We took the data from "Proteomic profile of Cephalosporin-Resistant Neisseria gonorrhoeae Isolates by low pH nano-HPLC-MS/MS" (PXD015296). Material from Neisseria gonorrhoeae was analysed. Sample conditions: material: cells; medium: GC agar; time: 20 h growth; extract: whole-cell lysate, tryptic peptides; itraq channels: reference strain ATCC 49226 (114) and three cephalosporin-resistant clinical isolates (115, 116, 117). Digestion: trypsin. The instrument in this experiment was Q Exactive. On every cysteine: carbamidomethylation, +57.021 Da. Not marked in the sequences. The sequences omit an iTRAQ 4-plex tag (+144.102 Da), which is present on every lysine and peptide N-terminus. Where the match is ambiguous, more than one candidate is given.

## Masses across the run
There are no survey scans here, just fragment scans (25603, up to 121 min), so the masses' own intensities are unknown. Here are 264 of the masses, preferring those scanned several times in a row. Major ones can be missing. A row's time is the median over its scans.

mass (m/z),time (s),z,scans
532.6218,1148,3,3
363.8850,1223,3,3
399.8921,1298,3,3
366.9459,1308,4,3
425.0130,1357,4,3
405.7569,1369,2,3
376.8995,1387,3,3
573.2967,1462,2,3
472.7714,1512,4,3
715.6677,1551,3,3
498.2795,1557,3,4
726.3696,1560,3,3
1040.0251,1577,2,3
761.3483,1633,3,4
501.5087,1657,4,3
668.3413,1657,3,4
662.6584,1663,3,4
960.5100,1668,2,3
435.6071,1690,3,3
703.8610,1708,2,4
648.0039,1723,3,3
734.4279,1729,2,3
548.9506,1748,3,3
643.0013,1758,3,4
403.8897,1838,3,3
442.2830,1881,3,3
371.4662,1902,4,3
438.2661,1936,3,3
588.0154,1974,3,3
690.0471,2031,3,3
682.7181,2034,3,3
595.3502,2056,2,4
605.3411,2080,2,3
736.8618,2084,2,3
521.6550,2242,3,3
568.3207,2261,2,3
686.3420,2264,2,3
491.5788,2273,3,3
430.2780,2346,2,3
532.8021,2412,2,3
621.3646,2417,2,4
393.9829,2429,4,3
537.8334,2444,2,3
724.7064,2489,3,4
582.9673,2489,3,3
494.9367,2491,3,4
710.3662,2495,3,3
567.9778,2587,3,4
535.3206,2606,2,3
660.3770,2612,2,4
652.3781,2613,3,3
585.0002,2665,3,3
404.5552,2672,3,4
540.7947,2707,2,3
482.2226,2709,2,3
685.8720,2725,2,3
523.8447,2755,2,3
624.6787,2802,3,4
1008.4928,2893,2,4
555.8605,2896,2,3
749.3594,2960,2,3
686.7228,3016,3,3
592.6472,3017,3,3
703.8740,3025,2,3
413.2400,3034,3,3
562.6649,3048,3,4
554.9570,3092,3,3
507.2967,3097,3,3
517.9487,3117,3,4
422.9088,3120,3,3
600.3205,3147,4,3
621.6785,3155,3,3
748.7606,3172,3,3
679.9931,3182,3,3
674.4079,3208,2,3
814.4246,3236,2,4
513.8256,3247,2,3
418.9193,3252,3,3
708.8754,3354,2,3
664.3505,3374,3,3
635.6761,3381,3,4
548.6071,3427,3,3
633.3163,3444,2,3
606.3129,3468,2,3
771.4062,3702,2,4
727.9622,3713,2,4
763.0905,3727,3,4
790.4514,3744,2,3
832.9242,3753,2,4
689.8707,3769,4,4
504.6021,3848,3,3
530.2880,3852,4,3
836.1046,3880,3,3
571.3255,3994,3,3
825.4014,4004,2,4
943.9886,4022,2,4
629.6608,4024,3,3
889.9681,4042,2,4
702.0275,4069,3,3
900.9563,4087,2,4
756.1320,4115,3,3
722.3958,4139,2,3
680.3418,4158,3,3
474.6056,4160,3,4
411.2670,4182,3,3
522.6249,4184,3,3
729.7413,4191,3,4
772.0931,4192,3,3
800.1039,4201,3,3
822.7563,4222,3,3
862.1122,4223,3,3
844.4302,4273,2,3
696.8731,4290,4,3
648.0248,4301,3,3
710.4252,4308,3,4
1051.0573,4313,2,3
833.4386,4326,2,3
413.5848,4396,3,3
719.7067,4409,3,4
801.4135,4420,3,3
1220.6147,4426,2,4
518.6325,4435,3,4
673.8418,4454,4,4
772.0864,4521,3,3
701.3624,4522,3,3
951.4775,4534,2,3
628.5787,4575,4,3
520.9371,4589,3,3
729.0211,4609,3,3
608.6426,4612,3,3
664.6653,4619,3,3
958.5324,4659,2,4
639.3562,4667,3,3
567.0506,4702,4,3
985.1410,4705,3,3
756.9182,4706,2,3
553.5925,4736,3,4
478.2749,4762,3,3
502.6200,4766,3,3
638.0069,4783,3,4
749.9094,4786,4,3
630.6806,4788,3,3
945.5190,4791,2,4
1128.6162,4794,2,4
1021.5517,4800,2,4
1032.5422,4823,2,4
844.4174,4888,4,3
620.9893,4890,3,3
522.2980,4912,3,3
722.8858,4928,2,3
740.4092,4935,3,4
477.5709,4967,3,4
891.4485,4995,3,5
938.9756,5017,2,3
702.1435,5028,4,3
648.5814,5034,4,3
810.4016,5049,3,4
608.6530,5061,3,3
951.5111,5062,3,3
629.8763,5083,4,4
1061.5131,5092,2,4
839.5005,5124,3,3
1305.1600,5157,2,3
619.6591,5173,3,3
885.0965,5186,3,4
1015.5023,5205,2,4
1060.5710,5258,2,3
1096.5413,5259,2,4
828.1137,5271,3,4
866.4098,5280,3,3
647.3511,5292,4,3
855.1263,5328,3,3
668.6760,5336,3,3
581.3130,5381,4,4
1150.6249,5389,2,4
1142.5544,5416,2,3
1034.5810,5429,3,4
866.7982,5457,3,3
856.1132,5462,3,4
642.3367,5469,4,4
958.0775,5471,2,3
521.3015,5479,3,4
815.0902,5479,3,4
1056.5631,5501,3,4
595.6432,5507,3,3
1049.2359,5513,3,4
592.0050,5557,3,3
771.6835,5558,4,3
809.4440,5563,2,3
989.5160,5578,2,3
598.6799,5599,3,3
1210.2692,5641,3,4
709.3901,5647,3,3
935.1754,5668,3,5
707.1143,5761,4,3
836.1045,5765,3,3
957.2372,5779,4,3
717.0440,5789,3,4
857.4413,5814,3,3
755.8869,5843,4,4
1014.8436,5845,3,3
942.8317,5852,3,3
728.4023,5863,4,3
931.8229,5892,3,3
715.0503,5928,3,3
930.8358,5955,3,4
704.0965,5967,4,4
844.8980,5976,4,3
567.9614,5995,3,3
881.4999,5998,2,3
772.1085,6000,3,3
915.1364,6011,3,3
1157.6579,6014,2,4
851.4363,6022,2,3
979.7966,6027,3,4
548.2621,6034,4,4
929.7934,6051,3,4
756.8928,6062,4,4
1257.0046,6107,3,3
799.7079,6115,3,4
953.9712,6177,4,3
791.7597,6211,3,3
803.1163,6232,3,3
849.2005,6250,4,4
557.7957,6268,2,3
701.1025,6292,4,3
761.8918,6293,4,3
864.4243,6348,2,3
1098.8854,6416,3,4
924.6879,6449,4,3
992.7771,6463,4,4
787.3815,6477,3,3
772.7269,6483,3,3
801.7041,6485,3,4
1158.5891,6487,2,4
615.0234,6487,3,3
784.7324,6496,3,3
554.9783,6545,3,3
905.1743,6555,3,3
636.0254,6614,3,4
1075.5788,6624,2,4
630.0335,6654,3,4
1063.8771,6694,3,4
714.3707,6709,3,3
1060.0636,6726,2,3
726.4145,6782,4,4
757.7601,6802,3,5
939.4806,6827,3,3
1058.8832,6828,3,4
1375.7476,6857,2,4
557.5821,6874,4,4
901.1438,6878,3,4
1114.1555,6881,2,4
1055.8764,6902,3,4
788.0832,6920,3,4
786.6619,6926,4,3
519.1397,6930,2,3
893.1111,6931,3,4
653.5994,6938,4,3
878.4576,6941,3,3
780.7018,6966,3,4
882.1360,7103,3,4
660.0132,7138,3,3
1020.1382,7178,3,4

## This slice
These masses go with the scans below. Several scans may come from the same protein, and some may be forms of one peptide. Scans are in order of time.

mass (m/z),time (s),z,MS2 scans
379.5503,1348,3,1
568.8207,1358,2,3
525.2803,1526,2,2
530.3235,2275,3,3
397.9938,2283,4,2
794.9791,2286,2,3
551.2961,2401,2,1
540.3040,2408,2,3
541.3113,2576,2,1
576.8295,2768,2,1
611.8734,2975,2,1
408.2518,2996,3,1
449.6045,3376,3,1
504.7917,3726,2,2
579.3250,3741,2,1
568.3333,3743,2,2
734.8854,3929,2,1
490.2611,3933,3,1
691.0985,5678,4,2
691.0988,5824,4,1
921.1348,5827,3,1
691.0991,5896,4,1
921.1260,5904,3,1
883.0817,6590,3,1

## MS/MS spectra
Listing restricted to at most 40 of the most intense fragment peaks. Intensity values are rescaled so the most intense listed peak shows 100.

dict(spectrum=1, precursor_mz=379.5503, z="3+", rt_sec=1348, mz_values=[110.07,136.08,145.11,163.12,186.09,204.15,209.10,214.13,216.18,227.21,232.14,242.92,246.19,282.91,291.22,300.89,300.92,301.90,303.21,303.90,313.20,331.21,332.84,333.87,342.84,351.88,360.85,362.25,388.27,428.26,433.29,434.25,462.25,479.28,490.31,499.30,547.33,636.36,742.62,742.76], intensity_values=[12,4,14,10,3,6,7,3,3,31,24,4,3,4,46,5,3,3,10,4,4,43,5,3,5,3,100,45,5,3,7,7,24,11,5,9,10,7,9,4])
Matches:
* SVMQGGAAK, probability 99%
Identified fragments:
cleaved tag	145.11
internal QG	186.09
a(1)	204.15
b(1)	232.14
y(1)	291.22
a(2)	303.21
b(2)-H2O	313.20
b(2)	331.21
y(2)	362.25
y(3)	433.29
a(3)	434.25
b(3)	462.25
y(4)	490.31
y(5)	547.33

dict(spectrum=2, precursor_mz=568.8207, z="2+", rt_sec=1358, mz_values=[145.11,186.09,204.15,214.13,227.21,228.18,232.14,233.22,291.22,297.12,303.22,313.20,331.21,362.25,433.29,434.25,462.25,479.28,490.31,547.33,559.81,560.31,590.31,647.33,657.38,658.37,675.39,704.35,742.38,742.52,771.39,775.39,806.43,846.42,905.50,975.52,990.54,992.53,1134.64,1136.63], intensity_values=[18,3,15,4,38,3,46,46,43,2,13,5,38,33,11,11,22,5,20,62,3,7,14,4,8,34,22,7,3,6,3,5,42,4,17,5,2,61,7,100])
The same neutral mass as scan 1, at another charge and at about the same time. Shared peaks include that scan's b(1), b(2), b(3), y(1), y(2), y(3), y(4) and y(5).
Matches:
* SVMQGGAAK, probability 99%
Identified fragments:
cleaved tag	145.11
internal QG	186.09
a(1)	204.15
b(1)	232.14
y(1)	291.22
a(2)	303.22
b(2)-H2O	313.20
b(2)	331.21
y(2)	362.25
y(3)	433.29
a(3)	434.25
b(3)	462.25
y(4)	490.31
y(5)	547.33
precursor-H2O 2+	559.81
precursor-NH3 2+	560.31
b(4)	590.31
b(5)	647.33
y(6)-NH3	658.37
y(6)	675.39
b(6)	704.35
b(7)	775.39
y(7)	806.43
b(8)	846.42
y(8)	905.50
precursor	1136.63

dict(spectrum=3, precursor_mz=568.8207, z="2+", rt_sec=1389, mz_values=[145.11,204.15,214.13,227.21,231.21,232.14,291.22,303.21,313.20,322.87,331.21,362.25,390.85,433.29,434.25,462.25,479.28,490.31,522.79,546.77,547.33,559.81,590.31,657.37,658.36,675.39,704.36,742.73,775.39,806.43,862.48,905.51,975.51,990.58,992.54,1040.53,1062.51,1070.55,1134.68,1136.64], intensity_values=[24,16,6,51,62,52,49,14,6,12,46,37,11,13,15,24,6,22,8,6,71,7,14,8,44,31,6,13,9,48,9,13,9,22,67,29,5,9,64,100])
The same precursor as scan 2. Shared peaks include that scan's y(1), y(2), y(3), y(4), y(5), y(6), y(7) and y(8).
Matches:
* SVMQGGAAK, probability 99%
Identified fragments:
cleaved tag	145.11
a(1)	204.15
b(1)	232.14
y(1)	291.22
a(2)	303.21
b(2)-H2O	313.20
b(2)	331.21
y(2)	362.25
y(3)	433.29
b(3)	462.25
y(4)	490.31
y(5)	547.33
b(4)	590.31
y(6)-NH3	658.36
y(6)	675.39
b(6)	704.36
b(7)	775.39
y(7)	806.43
y(8)	905.51
precursor	1136.64

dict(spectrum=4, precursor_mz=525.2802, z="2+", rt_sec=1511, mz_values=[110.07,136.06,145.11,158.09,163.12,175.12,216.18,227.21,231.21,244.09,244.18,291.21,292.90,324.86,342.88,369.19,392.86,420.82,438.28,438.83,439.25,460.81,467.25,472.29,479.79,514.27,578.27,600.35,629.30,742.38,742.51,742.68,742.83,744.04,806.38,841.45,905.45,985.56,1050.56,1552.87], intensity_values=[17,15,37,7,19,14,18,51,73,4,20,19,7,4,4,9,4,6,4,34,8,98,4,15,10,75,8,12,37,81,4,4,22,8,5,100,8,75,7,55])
Matches:
* VIDGAAGM(ox)R, probability 90%
Identified fragments:
cleaved tag	145.11
y(1)-NH3	158.09
y(1)	175.12
a(1)	216.18
b(1)	244.18
b(3)	472.29
y(6)-CH4SO	514.27
y(6)	578.27
b(5)	600.35
y(7)-CH4SO	629.30
y(8)-CH4SO	742.38
y(8)	806.38

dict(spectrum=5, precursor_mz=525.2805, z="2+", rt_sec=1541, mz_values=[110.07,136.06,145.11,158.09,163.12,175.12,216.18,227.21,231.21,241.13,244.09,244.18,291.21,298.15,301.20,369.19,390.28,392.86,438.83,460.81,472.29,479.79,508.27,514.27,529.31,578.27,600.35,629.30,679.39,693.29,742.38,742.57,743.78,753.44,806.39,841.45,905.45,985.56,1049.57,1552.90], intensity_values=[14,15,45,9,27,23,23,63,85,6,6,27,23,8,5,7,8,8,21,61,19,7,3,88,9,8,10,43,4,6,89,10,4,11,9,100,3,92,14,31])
Same precursor as scan 4. Recurring here: scan 4's b(1), b(3), b(5), y(1), y(6) and y(8).
Matches:
* VIDGAAGM(ox)R, probability 90%
Identified fragments:
cleaved tag	145.11
y(1)-NH3	158.09
y(1)	175.12
a(1)	216.18
b(1)	244.18
b(3)	472.29
y(6)-CH4SO	514.27
b(4)	529.31
y(6)	578.27
b(5)	600.35
y(7)-CH4SO	629.30
y(7)	693.29
y(8)-CH4SO	742.38
y(8)	806.39

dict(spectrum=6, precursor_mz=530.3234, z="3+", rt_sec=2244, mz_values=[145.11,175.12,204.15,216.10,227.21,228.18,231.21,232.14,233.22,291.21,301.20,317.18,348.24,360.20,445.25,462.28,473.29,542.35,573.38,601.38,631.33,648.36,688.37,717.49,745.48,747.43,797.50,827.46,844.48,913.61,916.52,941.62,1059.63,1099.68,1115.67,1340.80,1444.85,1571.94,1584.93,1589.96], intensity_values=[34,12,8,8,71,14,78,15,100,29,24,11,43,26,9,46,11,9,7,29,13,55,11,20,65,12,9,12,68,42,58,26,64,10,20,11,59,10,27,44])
Matches:
* SQIKPVWNGK, probability 99%
Identified fragments:
cleaved tag	145.11
a(1)	204.15
b(1)	232.14
y(1)	291.21
y(2)	348.24
b(2)	360.20
y(3)-NH3	445.25
y(3)	462.28
y(4)-NH3	631.33
y(4)	648.36
b(4)	745.48
y(5)	747.43
y(6)-NH3	827.46
y(6)	844.48
y(9)-NH3	1340.80

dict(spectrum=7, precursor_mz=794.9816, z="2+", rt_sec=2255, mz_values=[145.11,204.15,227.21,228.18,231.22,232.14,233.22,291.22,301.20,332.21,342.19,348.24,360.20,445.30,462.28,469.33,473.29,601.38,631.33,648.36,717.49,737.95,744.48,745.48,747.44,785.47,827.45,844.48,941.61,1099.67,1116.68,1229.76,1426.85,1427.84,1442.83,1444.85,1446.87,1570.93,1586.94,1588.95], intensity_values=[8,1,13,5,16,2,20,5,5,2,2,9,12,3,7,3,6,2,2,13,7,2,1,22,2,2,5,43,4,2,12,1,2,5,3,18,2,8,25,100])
The same neutral mass as scan 6, at another charge and at about the same time. Shared peaks include scan 6's b(1), b(2), b(4), y(1), y(2), y(3), y(4) and y(6).
Matches:
* SQIKPVWNGK, probability 99%
Identified fragments:
cleaved tag	145.11
a(1)	204.15
b(1)	232.14
y(1)	291.22
a(2)	332.21
b(2)-H2O	342.19
y(2)	348.24
b(2)	360.20
y(3)	462.28
internal KPV	469.33
b(3)	473.29
y(4)-NH3	631.33
y(4)	648.36
a(4)	717.49
b(4)	745.48
y(6)-NH3	827.45
y(6)	844.48
b(6)	941.61
y(7)	1116.68
y(8)	1229.76
precursor	1588.95

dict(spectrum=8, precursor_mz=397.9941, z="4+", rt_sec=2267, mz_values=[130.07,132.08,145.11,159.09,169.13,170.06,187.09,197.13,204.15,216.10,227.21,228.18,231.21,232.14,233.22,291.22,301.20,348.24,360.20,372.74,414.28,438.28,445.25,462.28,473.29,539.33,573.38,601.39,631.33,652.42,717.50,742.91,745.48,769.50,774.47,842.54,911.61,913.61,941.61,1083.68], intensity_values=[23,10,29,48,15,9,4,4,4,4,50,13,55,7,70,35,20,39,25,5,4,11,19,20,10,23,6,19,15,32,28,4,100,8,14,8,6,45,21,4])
The same neutral mass as scan 6, at another charge and at about the same time. Recurring here: that scan's b(1), b(2), b(4), y(1), y(2) and y(3).
Matches:
* SQIKPVWNGK, probability 99%
Identified fragments:
cleaved tag	145.11
W immonium	159.09
internal PV-CO	169.13
internal PV	197.13
a(1)	204.15
b(1)	232.14
y(1)	291.22
y(2)	348.24
b(2)	360.20
y(3)-NH3	445.25
y(3)	462.28
b(3)	473.29
y(4)-NH3	631.33
b(4)	745.48
b(5)	842.54
a(6)	913.61
b(6)	941.61

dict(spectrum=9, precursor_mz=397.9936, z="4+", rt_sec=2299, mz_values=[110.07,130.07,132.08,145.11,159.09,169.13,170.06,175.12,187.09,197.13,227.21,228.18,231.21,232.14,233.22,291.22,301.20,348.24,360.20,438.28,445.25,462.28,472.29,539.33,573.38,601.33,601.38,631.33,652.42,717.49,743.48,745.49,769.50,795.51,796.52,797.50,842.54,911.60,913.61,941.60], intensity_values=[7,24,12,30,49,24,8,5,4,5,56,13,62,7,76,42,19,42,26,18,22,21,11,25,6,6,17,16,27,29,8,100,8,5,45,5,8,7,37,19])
The same precursor as scan 8. The peaks in common include scan 8's b(1), b(2), b(4), b(5), b(6), y(1), y(2) and y(3).
Matches:
* SQIKPVWNGK, probability 99%
Identified fragments:
cleaved tag	145.11
W immonium	159.09
b(1)	232.14
y(1)	291.22
y(2)	348.24
b(2)	360.20
y(3)-NH3	445.25
y(3)	462.28
y(4)-NH3	631.33
a(4)	717.49
b(4)	745.49
b(5)	842.54
a(6)	913.61
b(6)	941.60

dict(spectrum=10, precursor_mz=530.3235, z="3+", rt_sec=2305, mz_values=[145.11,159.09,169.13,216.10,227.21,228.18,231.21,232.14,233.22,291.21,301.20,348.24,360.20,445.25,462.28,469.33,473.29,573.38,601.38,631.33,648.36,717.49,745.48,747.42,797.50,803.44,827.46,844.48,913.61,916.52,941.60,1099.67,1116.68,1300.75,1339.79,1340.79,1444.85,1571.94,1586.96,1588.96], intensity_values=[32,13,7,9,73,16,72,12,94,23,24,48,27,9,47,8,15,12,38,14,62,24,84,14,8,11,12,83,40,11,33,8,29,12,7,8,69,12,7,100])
Same neutral mass as scan 7, at another charge. Shared peaks include scan 7's b(4), b(6), y(1), y(2), y(3), y(4), y(6) and y(7).
Matches:
* SQIKPVWNGK, probability 99%
Identified fragments:
cleaved tag	145.11
W immonium	159.09
b(1)	232.14
y(1)	291.21
y(2)	348.24
b(2)	360.20
y(3)-NH3	445.25
y(3)	462.28
internal KPV	469.33
y(4)-NH3	631.33
y(4)	648.36
a(4)	717.49
b(4)	745.48
y(5)	747.42
y(6)-NH3	827.46
y(6)	844.48
a(6)	913.61
b(6)	941.60
y(7)	1116.68
y(9)-NH3	1340.79
precursor	1588.96

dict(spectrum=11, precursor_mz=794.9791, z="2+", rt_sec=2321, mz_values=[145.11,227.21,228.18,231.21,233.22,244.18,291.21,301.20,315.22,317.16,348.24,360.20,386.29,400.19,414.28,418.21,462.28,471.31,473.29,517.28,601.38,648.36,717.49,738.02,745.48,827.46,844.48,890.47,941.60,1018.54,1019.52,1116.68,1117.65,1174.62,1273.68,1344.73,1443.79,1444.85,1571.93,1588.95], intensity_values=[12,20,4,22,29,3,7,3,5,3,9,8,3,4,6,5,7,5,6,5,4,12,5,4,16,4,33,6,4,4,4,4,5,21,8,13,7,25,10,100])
The same neutral mass as scan 9, in a different charge state and at about the same time. Recurring here: that scan's b(2), b(4), b(6), y(1), y(2) and y(3).
Matches:
* SQIKPVWNGK, probability 99%
Identified fragments:
cleaved tag	145.11
y(1)	291.21
y(2)	348.24
b(2)	360.20
y(3)	462.28
b(6) 2+	471.31
y(4)	648.36
a(4)	717.49
b(4)	745.48
y(6)-NH3	827.46
y(6)	844.48
b(6)	941.60
y(7)	1116.68
precursor	1588.95

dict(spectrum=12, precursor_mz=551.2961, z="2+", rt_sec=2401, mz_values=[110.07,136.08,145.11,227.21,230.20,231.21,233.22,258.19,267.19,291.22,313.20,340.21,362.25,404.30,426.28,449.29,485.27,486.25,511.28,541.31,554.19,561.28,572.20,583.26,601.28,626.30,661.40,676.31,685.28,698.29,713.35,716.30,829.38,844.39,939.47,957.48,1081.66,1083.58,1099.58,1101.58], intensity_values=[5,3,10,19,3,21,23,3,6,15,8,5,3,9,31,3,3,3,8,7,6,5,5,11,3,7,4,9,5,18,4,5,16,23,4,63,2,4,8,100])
Matches:
* IMGDDIK + a sodium ion in place of a proton (+21.982 Da) (site open), probability 90%
Identified fragments:
cleaved tag	145.11
a(1)	230.20
b(1)	258.19
y(1)	291.22
y(2)	404.30
b(4)	583.26
b(5)	698.29
y(5)	713.35
y(6)	844.39
precursor	1101.58

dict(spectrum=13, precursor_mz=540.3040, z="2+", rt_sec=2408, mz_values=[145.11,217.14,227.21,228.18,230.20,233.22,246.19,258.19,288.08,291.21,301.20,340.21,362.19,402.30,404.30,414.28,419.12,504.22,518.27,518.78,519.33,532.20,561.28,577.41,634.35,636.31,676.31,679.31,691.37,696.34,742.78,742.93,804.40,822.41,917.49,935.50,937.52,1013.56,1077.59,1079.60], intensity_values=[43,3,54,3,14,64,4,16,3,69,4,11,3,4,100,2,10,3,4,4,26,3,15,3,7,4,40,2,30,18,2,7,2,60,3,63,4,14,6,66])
Relative to scan 12, the neutral mass is about 21.98 Da lighter. Recurring here: that scan's b(1), y(1) and y(2). Shifted by that mass: scan 12's b(4) to 561.28, b(5) to 676.31, y(5) to 691.37, y(6) to 822.41.
Matches:
* IMGDDIK, probability 99%
Identified fragments:
cleaved tag	145.11
a(1)	230.20
b(1)	258.19
internal GDD	288.08
y(1)	291.21
y(2)	404.30
internal MGDD	419.12
y(3)	519.33
b(4)	561.28
y(4)	634.35
b(5)	676.31
y(5)	691.37
y(6)-H2O	804.40
y(6)	822.41
precursor	1079.60

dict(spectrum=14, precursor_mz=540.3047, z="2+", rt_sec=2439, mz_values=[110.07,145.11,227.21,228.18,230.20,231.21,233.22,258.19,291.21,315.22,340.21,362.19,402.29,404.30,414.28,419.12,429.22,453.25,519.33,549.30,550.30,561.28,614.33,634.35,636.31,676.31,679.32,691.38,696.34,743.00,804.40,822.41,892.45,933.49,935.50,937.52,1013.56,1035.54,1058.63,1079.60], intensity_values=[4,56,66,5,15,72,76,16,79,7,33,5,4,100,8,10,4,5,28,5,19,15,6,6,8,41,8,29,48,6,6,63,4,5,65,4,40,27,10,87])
The same precursor as scan 13. The peaks in common include that scan's b(4), b(5), y(1), y(2), y(3), y(4), y(5) and y(6).
Matches:
* IMGDDIK, probability 99%
Identified fragments:
cleaved tag	145.11
a(1)	230.20
b(1)	258.19
y(1)	291.21
y(2)	404.30
internal MGDD	419.12
y(3)	519.33
b(4)	561.28
y(4)	634.35
b(5)	676.31
y(5)	691.38
y(6)-H2O	804.40
y(6)	822.41
precursor	1079.60

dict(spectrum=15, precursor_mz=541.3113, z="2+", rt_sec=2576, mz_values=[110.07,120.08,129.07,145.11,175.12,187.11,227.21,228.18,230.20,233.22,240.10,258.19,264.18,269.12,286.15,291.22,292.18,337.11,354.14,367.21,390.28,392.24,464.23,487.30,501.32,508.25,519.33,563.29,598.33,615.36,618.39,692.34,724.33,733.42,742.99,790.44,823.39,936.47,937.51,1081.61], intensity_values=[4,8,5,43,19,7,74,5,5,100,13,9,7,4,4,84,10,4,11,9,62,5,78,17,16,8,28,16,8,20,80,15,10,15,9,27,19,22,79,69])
Matches:
* FGN(deam)VEVK, probability 99%
Identified fragments:
F immonium	120.08
cleaved tag	145.11
a(1)	264.18
y(1)	291.22
b(1)	292.18
y(2)	390.28
b(3)	464.23
y(3)-H2O	501.32
y(3)	519.33
b(4)	563.29
y(4)	618.39
b(5)	692.34
y(5)	733.42
y(6)	790.44
precursor	1081.61

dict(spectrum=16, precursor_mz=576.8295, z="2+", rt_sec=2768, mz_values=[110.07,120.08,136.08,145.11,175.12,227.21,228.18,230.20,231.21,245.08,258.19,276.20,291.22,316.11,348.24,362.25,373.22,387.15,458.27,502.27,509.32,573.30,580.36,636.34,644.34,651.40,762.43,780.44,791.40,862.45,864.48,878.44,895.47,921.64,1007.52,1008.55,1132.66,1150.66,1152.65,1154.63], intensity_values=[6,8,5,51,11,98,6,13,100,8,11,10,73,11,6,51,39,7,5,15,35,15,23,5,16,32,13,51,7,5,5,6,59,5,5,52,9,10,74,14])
Matches:
* IDEAAFAK, probability 99%
Identified fragments:
F immonium	120.08
cleaved tag	145.11
a(1)	230.20
internal DE	245.08
b(1)	258.19
y(1)	291.22
internal DEA	316.11
y(2)	362.25
b(2)	373.22
internal DEAA	387.15
b(3)	502.27
y(3)	509.32
b(4)	573.30
y(4)	580.36
b(5)	644.34
y(5)	651.40
y(6)-H2O	762.43
y(6)	780.44
b(6)	791.40
y(7)-NH3	878.44
y(7)	895.47
precursor	1152.65

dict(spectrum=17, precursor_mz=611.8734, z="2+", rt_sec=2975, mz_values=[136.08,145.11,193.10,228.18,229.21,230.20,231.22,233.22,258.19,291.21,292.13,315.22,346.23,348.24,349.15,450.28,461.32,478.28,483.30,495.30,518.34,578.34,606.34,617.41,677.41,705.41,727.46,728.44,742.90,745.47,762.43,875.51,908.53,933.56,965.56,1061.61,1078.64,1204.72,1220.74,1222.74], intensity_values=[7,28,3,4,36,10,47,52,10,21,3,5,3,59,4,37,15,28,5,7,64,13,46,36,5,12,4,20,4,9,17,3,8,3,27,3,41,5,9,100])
Matches:
* LGYQVGIGK, probability 99%
Identified fragments:
Y immonium	136.08
cleaved tag	145.11
a(1)	230.20
b(1)	258.19
y(1)	291.21
internal YQ	292.13
b(2)	315.22
y(2)	348.24
internal GYQ	349.15
a(3)	450.28
y(3)	461.32
b(3)	478.28
y(4)	518.34
a(4)	578.34
b(4)	606.34
y(5)	617.41
a(5)	677.41
b(5)	705.41
y(6)-NH3	728.44
y(6)	745.47
b(6)	762.43
b(7)	875.51
y(7)	908.53
y(8)	965.56
precursor	1222.74

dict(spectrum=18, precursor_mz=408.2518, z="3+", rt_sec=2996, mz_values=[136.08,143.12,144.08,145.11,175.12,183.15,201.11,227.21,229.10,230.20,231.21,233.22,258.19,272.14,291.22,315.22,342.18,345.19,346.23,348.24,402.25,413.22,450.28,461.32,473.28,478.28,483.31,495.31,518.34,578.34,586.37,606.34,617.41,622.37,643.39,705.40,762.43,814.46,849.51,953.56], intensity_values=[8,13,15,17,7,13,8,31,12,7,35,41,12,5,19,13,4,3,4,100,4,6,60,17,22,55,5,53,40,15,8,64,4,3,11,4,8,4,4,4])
The same neutral mass as scan 17, at another charge and at about the same time. Recurring here: that scan's b(4), b(5), b(6), y(1), y(2), y(3), y(4) and y(5).
Matches:
* LGYQVGIGK, probability 99%
Identified fragments:
Y immonium	136.08
cleaved tag	145.11
a(1)	230.20
b(1)	258.19
y(1)	291.22
b(2)	315.22
y(2)	348.24
precursor-H2O 3+	402.25
a(3)	450.28
y(3)	461.32
b(3)	478.28
y(4)	518.34
a(4)	578.34
b(4)	606.34
y(5)	617.41
b(5)	705.40
b(6)	762.43

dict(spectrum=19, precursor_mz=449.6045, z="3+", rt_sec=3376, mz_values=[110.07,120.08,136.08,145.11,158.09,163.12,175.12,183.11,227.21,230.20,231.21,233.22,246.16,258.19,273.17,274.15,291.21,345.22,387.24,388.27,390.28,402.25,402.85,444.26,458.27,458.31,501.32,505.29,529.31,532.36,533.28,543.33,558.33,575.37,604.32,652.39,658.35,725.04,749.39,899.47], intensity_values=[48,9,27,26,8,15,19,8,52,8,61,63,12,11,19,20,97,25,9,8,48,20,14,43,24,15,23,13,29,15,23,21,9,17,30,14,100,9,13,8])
Matches:
* ELGVDLGQVK as its M+1 isotope, probability 99%
Identified fragments:
cleaved tag	145.11
a(1)	246.16
b(1)	274.15
y(1)	291.21
b(2)	387.24
y(2)	390.28
b(3)	444.26
y(3)-NH3	501.32
b(4)	543.33
y(4)-NH3	558.33
y(4)	575.37
b(5)	658.35

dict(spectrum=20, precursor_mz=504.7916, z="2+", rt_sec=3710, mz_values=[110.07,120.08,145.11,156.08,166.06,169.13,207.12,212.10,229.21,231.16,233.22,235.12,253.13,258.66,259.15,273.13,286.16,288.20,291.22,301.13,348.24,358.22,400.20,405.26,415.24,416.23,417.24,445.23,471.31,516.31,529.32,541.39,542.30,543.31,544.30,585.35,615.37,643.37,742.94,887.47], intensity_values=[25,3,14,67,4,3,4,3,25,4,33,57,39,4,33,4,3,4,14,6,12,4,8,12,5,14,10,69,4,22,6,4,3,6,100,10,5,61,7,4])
Matches:
* NWVVIPH, probability 98%
Identified fragments:
H immonium	110.07
cleaved tag	145.11
y(1)	156.08
a(1)	231.16
y(2)-H2O	235.12
y(2)	253.13
b(1)	259.15
internal WV	286.16
a(2)	417.24
b(2)	445.23
a(3)	516.31
b(3)	544.30
a(4)	615.37
b(4)	643.37

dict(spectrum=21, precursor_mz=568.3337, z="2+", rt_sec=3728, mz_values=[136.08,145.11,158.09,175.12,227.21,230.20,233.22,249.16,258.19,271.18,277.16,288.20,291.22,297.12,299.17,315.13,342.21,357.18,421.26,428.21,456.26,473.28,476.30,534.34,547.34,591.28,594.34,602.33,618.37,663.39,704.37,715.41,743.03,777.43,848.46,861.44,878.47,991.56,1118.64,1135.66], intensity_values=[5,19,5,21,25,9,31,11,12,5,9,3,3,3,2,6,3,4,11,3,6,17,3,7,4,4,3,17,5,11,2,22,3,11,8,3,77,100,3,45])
Matches:
* LYIENALR, probability 99%
Identified fragments:
Y immonium	136.08
cleaved tag	145.11
y(1)-NH3	158.09
y(1)	175.12
a(1)	230.20
internal YI-CO	249.16
b(1)	258.19
y(2)-NH3	271.18
internal YI	277.16
y(2)	288.20
internal ENA-H2O	297.12
internal NAL	299.17
internal ENA	315.13
y(3)-NH3	342.21
internal IEN	357.18
b(2)	421.26
internal IENA	428.21
y(4)-NH3	456.26
y(4)	473.28
b(3)	534.34
y(5)	602.33
b(4)	663.39
y(6)	715.41
b(5)	777.43
b(6)	848.46
y(7)-NH3	861.44
y(7)	878.47
precursor	1135.66

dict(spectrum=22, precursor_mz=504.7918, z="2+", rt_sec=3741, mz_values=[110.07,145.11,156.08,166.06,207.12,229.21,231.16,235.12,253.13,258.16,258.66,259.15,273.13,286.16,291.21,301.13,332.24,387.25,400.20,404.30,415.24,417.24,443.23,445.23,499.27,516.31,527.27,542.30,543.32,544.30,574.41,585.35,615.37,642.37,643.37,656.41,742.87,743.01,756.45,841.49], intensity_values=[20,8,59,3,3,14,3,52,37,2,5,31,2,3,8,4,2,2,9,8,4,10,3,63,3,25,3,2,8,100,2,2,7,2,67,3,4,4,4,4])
The same precursor as scan 20. The peaks in common include scan 20's b(1), b(2), b(3), b(4), y(1) and y(2).
Matches:
* NWVVIPH, probability 98%
Identified fragments:
H immonium	110.07
cleaved tag	145.11
y(1)	156.08
a(1)	231.16
y(2)-H2O	235.12
y(2)	253.13
internal WV-CO	258.16
b(1)	259.15
internal WV	286.16
a(2)	417.24
b(2)	445.23
a(3)	516.31
b(3)-NH3	527.27
b(3)	544.30
a(4)	615.37
b(4)	643.37
b(5)	756.45

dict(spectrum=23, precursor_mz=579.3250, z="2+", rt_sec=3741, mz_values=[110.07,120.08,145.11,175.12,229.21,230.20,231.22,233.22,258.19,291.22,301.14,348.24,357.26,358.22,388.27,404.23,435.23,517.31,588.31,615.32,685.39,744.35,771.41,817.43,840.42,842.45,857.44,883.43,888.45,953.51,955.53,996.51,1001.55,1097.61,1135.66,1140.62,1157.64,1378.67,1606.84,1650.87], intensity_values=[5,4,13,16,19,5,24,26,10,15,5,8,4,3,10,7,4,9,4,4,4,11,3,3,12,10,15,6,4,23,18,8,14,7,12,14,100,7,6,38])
Matches:
* LYIENALR, carrying a sodium ion in place of a proton (+21.982 Da) at an undetermined site, probability 30%
Identified fragments:
cleaved tag	145.11
y(1)	175.12
a(1)	230.20
b(1)	258.19
y(7)-NH3	883.43
precursor	1157.64

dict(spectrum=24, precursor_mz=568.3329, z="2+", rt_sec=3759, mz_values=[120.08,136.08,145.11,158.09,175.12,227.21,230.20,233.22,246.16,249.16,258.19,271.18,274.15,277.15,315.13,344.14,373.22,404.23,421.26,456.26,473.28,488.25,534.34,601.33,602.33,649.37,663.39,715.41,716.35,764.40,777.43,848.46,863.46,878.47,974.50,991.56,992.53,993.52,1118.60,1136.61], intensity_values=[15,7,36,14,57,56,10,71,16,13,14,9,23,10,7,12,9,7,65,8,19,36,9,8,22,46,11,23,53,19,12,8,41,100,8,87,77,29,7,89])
Same precursor as scan 21. Recurring here: that scan's b(4), b(5), b(6), y(1), y(4), y(5), y(6) and y(7).
Matches:
* LYIENALR, probability 99%
Identified fragments:
Y immonium	136.08
cleaved tag	145.11
y(1)-NH3	158.09
y(1)	175.12
a(1)	230.20
b(1)	258.19
y(2)-NH3	271.18
internal ENA	315.13
b(2)	421.26
y(4)-NH3	456.26
y(4)	473.28
b(3)	534.34
y(5)	602.33
b(4)	663.39
y(6)	715.41
b(5)	777.43
b(6)	848.46
y(7)	878.47
Probable second peptide in the scan: EVDLDFVR, 2+, precursor 568.81. Ions: b(2) 373.22, b(3) 488.25, b(4) 601.33, y(5) 649.37, b(5) 716.35, y(6) 764.40

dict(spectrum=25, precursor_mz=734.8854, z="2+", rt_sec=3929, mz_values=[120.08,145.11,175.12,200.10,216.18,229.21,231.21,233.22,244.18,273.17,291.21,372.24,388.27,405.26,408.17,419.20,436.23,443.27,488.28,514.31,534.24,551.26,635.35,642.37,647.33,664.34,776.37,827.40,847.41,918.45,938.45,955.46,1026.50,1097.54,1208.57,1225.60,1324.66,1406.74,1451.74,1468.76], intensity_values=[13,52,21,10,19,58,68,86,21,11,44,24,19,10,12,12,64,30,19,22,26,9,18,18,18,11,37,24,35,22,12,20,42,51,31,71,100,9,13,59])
Matches:
* VQAAQYLN(deam)NFR, probability 99%
Identified fragments:
F immonium	120.08
cleaved tag	145.11
y(1)	175.12
internal QA	200.10
a(1)	216.18
b(1)	244.18
b(2)	372.24
y(3)-NH3	419.20
y(3)	436.23
b(3)	443.27
b(4)	514.31
y(4)	551.26
b(5)	642.37
y(5)	664.34
y(6)	827.40
y(7)	955.46
y(8)	1026.50
y(9)	1097.54
y(10)-NH3	1208.57
y(10)	1225.60
precursor	1468.76

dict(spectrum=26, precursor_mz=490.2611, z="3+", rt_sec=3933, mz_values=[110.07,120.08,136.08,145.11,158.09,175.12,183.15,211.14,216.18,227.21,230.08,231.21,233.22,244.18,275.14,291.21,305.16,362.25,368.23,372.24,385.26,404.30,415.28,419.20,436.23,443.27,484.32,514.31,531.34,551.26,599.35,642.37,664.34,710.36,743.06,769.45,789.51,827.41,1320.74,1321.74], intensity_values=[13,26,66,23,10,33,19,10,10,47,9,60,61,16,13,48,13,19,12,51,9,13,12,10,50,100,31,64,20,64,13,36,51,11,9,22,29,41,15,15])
Same neutral mass as scan 25, in a different charge state and at about the same time. Shared peaks include that scan's b(3), b(4), b(5), y(1), y(3), y(4), y(5) and y(6).
Matches:
* VQAAQYLN(deam)NFR, probability 99%
Identified fragments:
F immonium	120.08
Y immonium	136.08
cleaved tag	145.11
y(1)-NH3	158.09
y(1)	175.12
a(1)	216.18
internal N(deam)N	230.08
b(1)	244.18
y(2)-NH3	305.16
b(2)	372.24
a(3)	415.28
y(3)-NH3	419.20
y(3)	436.23
b(3)	443.27
b(4)	514.31
y(4)	551.26
b(5)	642.37
y(5)	664.34
y(6)	827.41

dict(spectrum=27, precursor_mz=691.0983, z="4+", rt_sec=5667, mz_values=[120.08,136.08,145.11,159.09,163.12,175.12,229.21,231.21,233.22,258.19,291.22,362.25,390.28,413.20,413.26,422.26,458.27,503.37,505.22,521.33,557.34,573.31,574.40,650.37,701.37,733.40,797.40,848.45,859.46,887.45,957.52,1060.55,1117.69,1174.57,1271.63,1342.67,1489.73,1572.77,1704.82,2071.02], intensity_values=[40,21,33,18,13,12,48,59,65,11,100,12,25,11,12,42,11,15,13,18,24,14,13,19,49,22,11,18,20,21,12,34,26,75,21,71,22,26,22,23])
Matches:
* NMDAKPDNPAFTNFLM(ox)EVMK, probability 99%
Identified fragments:
F immonium	120.08
cleaved tag	145.11
y(1)	291.22
y(2)	422.26
b(3)	505.22
y(3)	521.33
y(4)	650.37
y(5)-CH4SO	733.40
y(5)	797.40
b(5)	848.45
b(8)	1174.57
b(9)	1271.63
b(10)	1342.67
b(11)	1489.73
b(12)-H2O	1572.77
b(13)	1704.82
Probable second peptide in the scan: LWEAGWPTVDEAALVK, 3+, precursor 691.72. Ions: y(2) 390.28, y(3) 503.37, b(3) 573.31, y(4) 574.40, b(5) 701.37, b(6) 887.45

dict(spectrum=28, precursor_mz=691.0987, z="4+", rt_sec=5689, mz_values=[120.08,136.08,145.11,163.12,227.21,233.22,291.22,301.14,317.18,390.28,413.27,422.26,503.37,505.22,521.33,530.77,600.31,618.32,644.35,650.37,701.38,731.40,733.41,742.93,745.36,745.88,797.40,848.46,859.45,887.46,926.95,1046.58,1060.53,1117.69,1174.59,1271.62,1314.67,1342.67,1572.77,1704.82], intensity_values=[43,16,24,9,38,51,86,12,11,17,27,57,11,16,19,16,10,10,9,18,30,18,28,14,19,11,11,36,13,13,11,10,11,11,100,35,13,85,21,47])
Same precursor as scan 27 and at about the same time. The peaks in common include that scan's b(9), b(10), b(13), y(1), y(2), y(3), y(4) and y(5).
Matches:
* NMDAKPDNPAFTNFLM(ox)EVMK, probability 99%
Identified fragments:
F immonium	120.08
cleaved tag	145.11
y(1)	291.22
y(4)-NH3 2+	317.18
y(2)	422.26
b(3)	505.22
y(3)	521.33
b(7) 2+	530.77
y(4)	650.37
y(5)-CH4SO	733.41
b(11) 2+	745.36
y(11) 2+	745.88
y(5)	797.40
b(5)	848.46
b(7)	1060.53
b(8)	1174.59
b(9)	1271.62
a(10)	1314.67
b(10)	1342.67
b(12)-H2O	1572.77
b(13)	1704.82

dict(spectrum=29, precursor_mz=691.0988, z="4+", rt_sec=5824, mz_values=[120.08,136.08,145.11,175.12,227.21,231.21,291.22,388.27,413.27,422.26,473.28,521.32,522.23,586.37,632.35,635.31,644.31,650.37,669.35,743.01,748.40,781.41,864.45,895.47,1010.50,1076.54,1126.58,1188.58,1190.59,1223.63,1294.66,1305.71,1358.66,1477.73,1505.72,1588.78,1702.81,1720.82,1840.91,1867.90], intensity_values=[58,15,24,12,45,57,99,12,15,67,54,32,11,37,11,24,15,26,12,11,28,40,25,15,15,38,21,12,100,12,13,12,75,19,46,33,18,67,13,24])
Same precursor as scan 28, but 2 min later. A modification may sit on another residue here, which would move the fragments between the two sites. The peaks in common include that scan's y(1), y(2), y(3) and y(4).
Matches:
* NM(ox)DAKPDNPAFTNFLMEVMK, probability 99%
Identified fragments:
F immonium	120.08
cleaved tag	145.11
y(1)	291.22
y(2)	422.26
y(3)	521.32
y(4)-H2O	632.35
b(9)-H2O 2+	635.31
b(9) 2+	644.31
y(4)	650.37
y(5)	781.41
b(5)	864.45
b(7)	1076.54
b(8)	1190.59
b(9)-CH4SO	1223.63
b(10)-CH4SO	1294.66
b(10)	1358.66
a(11)	1477.73
b(11)	1505.72
b(12)-H2O	1588.78
b(13)-H2O	1702.81
b(13)	1720.82
b(14)	1867.90

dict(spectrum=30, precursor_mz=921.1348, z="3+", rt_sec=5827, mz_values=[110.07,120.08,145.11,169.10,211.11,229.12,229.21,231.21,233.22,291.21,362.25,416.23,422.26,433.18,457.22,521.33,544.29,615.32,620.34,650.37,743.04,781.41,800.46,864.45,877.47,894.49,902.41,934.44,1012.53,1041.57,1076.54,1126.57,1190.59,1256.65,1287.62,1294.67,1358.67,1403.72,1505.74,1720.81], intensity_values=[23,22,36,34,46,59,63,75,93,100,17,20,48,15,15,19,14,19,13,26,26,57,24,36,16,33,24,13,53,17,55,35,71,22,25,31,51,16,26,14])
The same neutral mass as scan 29, at another charge and at about the same time. The peaks in common include that scan's b(10), b(11), b(13), y(1), y(2), y(3), y(4) and y(5).
Matches:
* NM(ox)DAKPDNPAFTNFLMEVMK, probability 90%
Identified fragments:
F immonium	120.08
cleaved tag	145.11
internal PA	169.10
internal EV-H2O	211.11
internal EV	229.12
y(1)	291.21
y(2)	422.26
b(3)-CH4SO	457.22
y(3)	521.33
y(4)	650.37
y(5)	781.41
b(5)	864.45
y(6)-NH3	877.47
y(6)	894.49
b(14) 2+	934.44
b(7)-CH4SO	1012.53
y(7)	1041.57
b(7)	1076.54
b(8)	1190.59
y(9)	1256.65
b(9)	1287.62
b(10)-CH4SO	1294.67
b(10)	1358.67
y(10)	1403.72
b(11)	1505.74
b(13)	1720.81

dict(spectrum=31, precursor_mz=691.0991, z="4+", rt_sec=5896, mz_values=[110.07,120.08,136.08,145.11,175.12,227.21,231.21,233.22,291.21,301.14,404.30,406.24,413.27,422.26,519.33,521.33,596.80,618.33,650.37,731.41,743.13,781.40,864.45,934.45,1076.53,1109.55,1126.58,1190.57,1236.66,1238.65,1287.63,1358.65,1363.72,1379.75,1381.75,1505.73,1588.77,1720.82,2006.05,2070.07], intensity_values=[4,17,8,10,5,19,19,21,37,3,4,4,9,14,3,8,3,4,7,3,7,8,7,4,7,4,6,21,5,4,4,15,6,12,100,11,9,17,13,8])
Same precursor as scan 29. The peaks in common include that scan's b(10), b(11), b(13), y(1), y(2), y(3), y(4) and y(5).
Matches:
* NM(ox)DAKPDNPAFTNFLMEVMK, probability 99%
Identified fragments:
F immonium	120.08
cleaved tag	145.11
y(1)	291.21
y(2)	422.26
y(3)	521.33
y(4)	650.37
y(5)	781.40
b(5)	864.45
b(14) 2+	934.45
b(7)	1076.53
b(8)-CH4SO	1126.58
b(8)	1190.57
b(9)	1287.63
b(10)	1358.65
b(11)	1505.73
b(12)-H2O	1588.77
b(13)	1720.82

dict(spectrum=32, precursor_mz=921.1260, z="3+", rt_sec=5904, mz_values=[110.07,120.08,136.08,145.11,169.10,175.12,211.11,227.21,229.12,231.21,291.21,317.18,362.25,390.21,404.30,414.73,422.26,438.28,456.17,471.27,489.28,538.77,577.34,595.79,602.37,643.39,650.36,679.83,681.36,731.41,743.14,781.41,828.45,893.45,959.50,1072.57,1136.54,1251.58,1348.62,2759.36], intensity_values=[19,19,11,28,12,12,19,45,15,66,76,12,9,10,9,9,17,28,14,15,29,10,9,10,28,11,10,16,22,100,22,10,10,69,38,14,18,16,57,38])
The same neutral mass as scan 27, in a different charge state, but 4 min later. A modification may sit on another residue here, which would move the fragments between the two sites. Recurring here: that scan's y(1), y(2) and y(4).
Matches:
* NM(ox)DAKPDNPAFTNFLMEVMK, probability 90%
Identified fragments:
F immonium	120.08
cleaved tag	145.11
y(1)	291.21
y(4)-NH3 2+	317.18
y(2)	422.26
b(7) 2+	538.77
b(8) 2+	595.79
y(4)	650.36
b(10) 2+	679.83
y(5)	781.41

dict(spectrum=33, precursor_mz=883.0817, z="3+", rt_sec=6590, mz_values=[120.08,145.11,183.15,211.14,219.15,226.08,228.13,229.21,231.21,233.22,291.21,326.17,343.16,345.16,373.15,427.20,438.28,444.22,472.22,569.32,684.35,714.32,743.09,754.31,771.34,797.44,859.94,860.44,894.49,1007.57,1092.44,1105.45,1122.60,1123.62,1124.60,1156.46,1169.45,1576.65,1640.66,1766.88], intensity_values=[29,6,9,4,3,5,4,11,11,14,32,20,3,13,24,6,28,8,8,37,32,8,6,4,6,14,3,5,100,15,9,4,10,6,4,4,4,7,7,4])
Matches: not identified

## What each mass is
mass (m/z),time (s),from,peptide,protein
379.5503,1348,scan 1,SVMQGGAAK,aceF
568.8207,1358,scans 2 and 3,SVMQGGAAK,aceF
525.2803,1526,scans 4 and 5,VIDGAAGM(ox)R,aceF
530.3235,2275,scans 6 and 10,SQIKPVWNGK,aceF
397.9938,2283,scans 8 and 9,SQIKPVWNGK,aceF
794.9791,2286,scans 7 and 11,SQIKPVWNGK,aceF
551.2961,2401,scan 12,IMGDDIK with a sodium ion in place of a proton (+21.982 Da); the site is not settled,aceF
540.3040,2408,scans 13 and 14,IMGDDIK,aceF
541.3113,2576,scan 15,FGN(deam)VEVK,aceF
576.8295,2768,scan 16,IDEAAFAK,aceF
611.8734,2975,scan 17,LGYQVGIGK,Type IV secretion system putative lipoprotein virB7 (A0A1D3FPK1)
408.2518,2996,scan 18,LGYQVGIGK,Type IV secretion system putative lipoprotein virB7 (A0A1D3FPK1)
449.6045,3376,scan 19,ELGVDLGQVK as its M+1 isotope,aceF
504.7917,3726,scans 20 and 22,NWVVIPH,aceF
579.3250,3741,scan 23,"LYIENALR and a sodium ion in place of a proton (+21.982 Da), position not fixed by the fragments (only a guess)","Type IV secretion system putative lipoprotein virB7 (A0A1D3FPK1), if the peptide is right"
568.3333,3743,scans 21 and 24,LYIENALR,Type IV secretion system putative lipoprotein virB7 (A0A1D3FPK1)
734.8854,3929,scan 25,VQAAQYLN(deam)NFR,Type IV secretion system putative lipoprotein virB7 (A0A1D3FPK1)
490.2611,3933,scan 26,VQAAQYLN(deam)NFR,Type IV secretion system putative lipoprotein virB7 (A0A1D3FPK1)
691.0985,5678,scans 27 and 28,NMDAKPDNPAFTNFLM(ox)EVMK,Type IV secretion system putative lipoprotein virB7 (A0A1D3FPK1)
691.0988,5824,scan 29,NM(ox)DAKPDNPAFTNFLMEVMK,Type IV secretion system putative lipoprotein virB7 (A0A1D3FPK1)
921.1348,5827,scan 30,NM(ox)DAKPDNPAFTNFLMEVMK,Type IV secretion system putative lipoprotein virB7 (A0A1D3FPK1)
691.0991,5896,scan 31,NM(ox)DAKPDNPAFTNFLMEVMK,Type IV secretion system putative lipoprotein virB7 (A0A1D3FPK1)
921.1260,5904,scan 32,NM(ox)DAKPDNPAFTNFLMEVMK,Type IV secretion system putative lipoprotein virB7 (A0A1D3FPK1)
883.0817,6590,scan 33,unlabelled,-

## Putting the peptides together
- Scans 1, 2, 3, 4, 5, 6, 7, 8, 9, 10, 11, 12, 13, 14, 15, 16, 19, 20 and 22: 8 peptides of Acetyltransferase component of pyruvate dehydrogenase complex (aceF, A0AAX2TS42). These scans cover residues 210-217, 230-239, 247-253, 258-266, 291-297, 313-319, 468-477 and 495-503 of its 520 residues.
- Scans 17, 18, 21, 24, 25, 26, 27, 28, 29, 30, 31 and 32: 4 peptides of Type IV secretion system putative lipoprotein virB7 (ESCNG_120049, A0A1D3FPK1). These scans cover residues 68-76, 80-90, 126-133 and 141-160 of its 165 residues. Scan 23 may belong here too.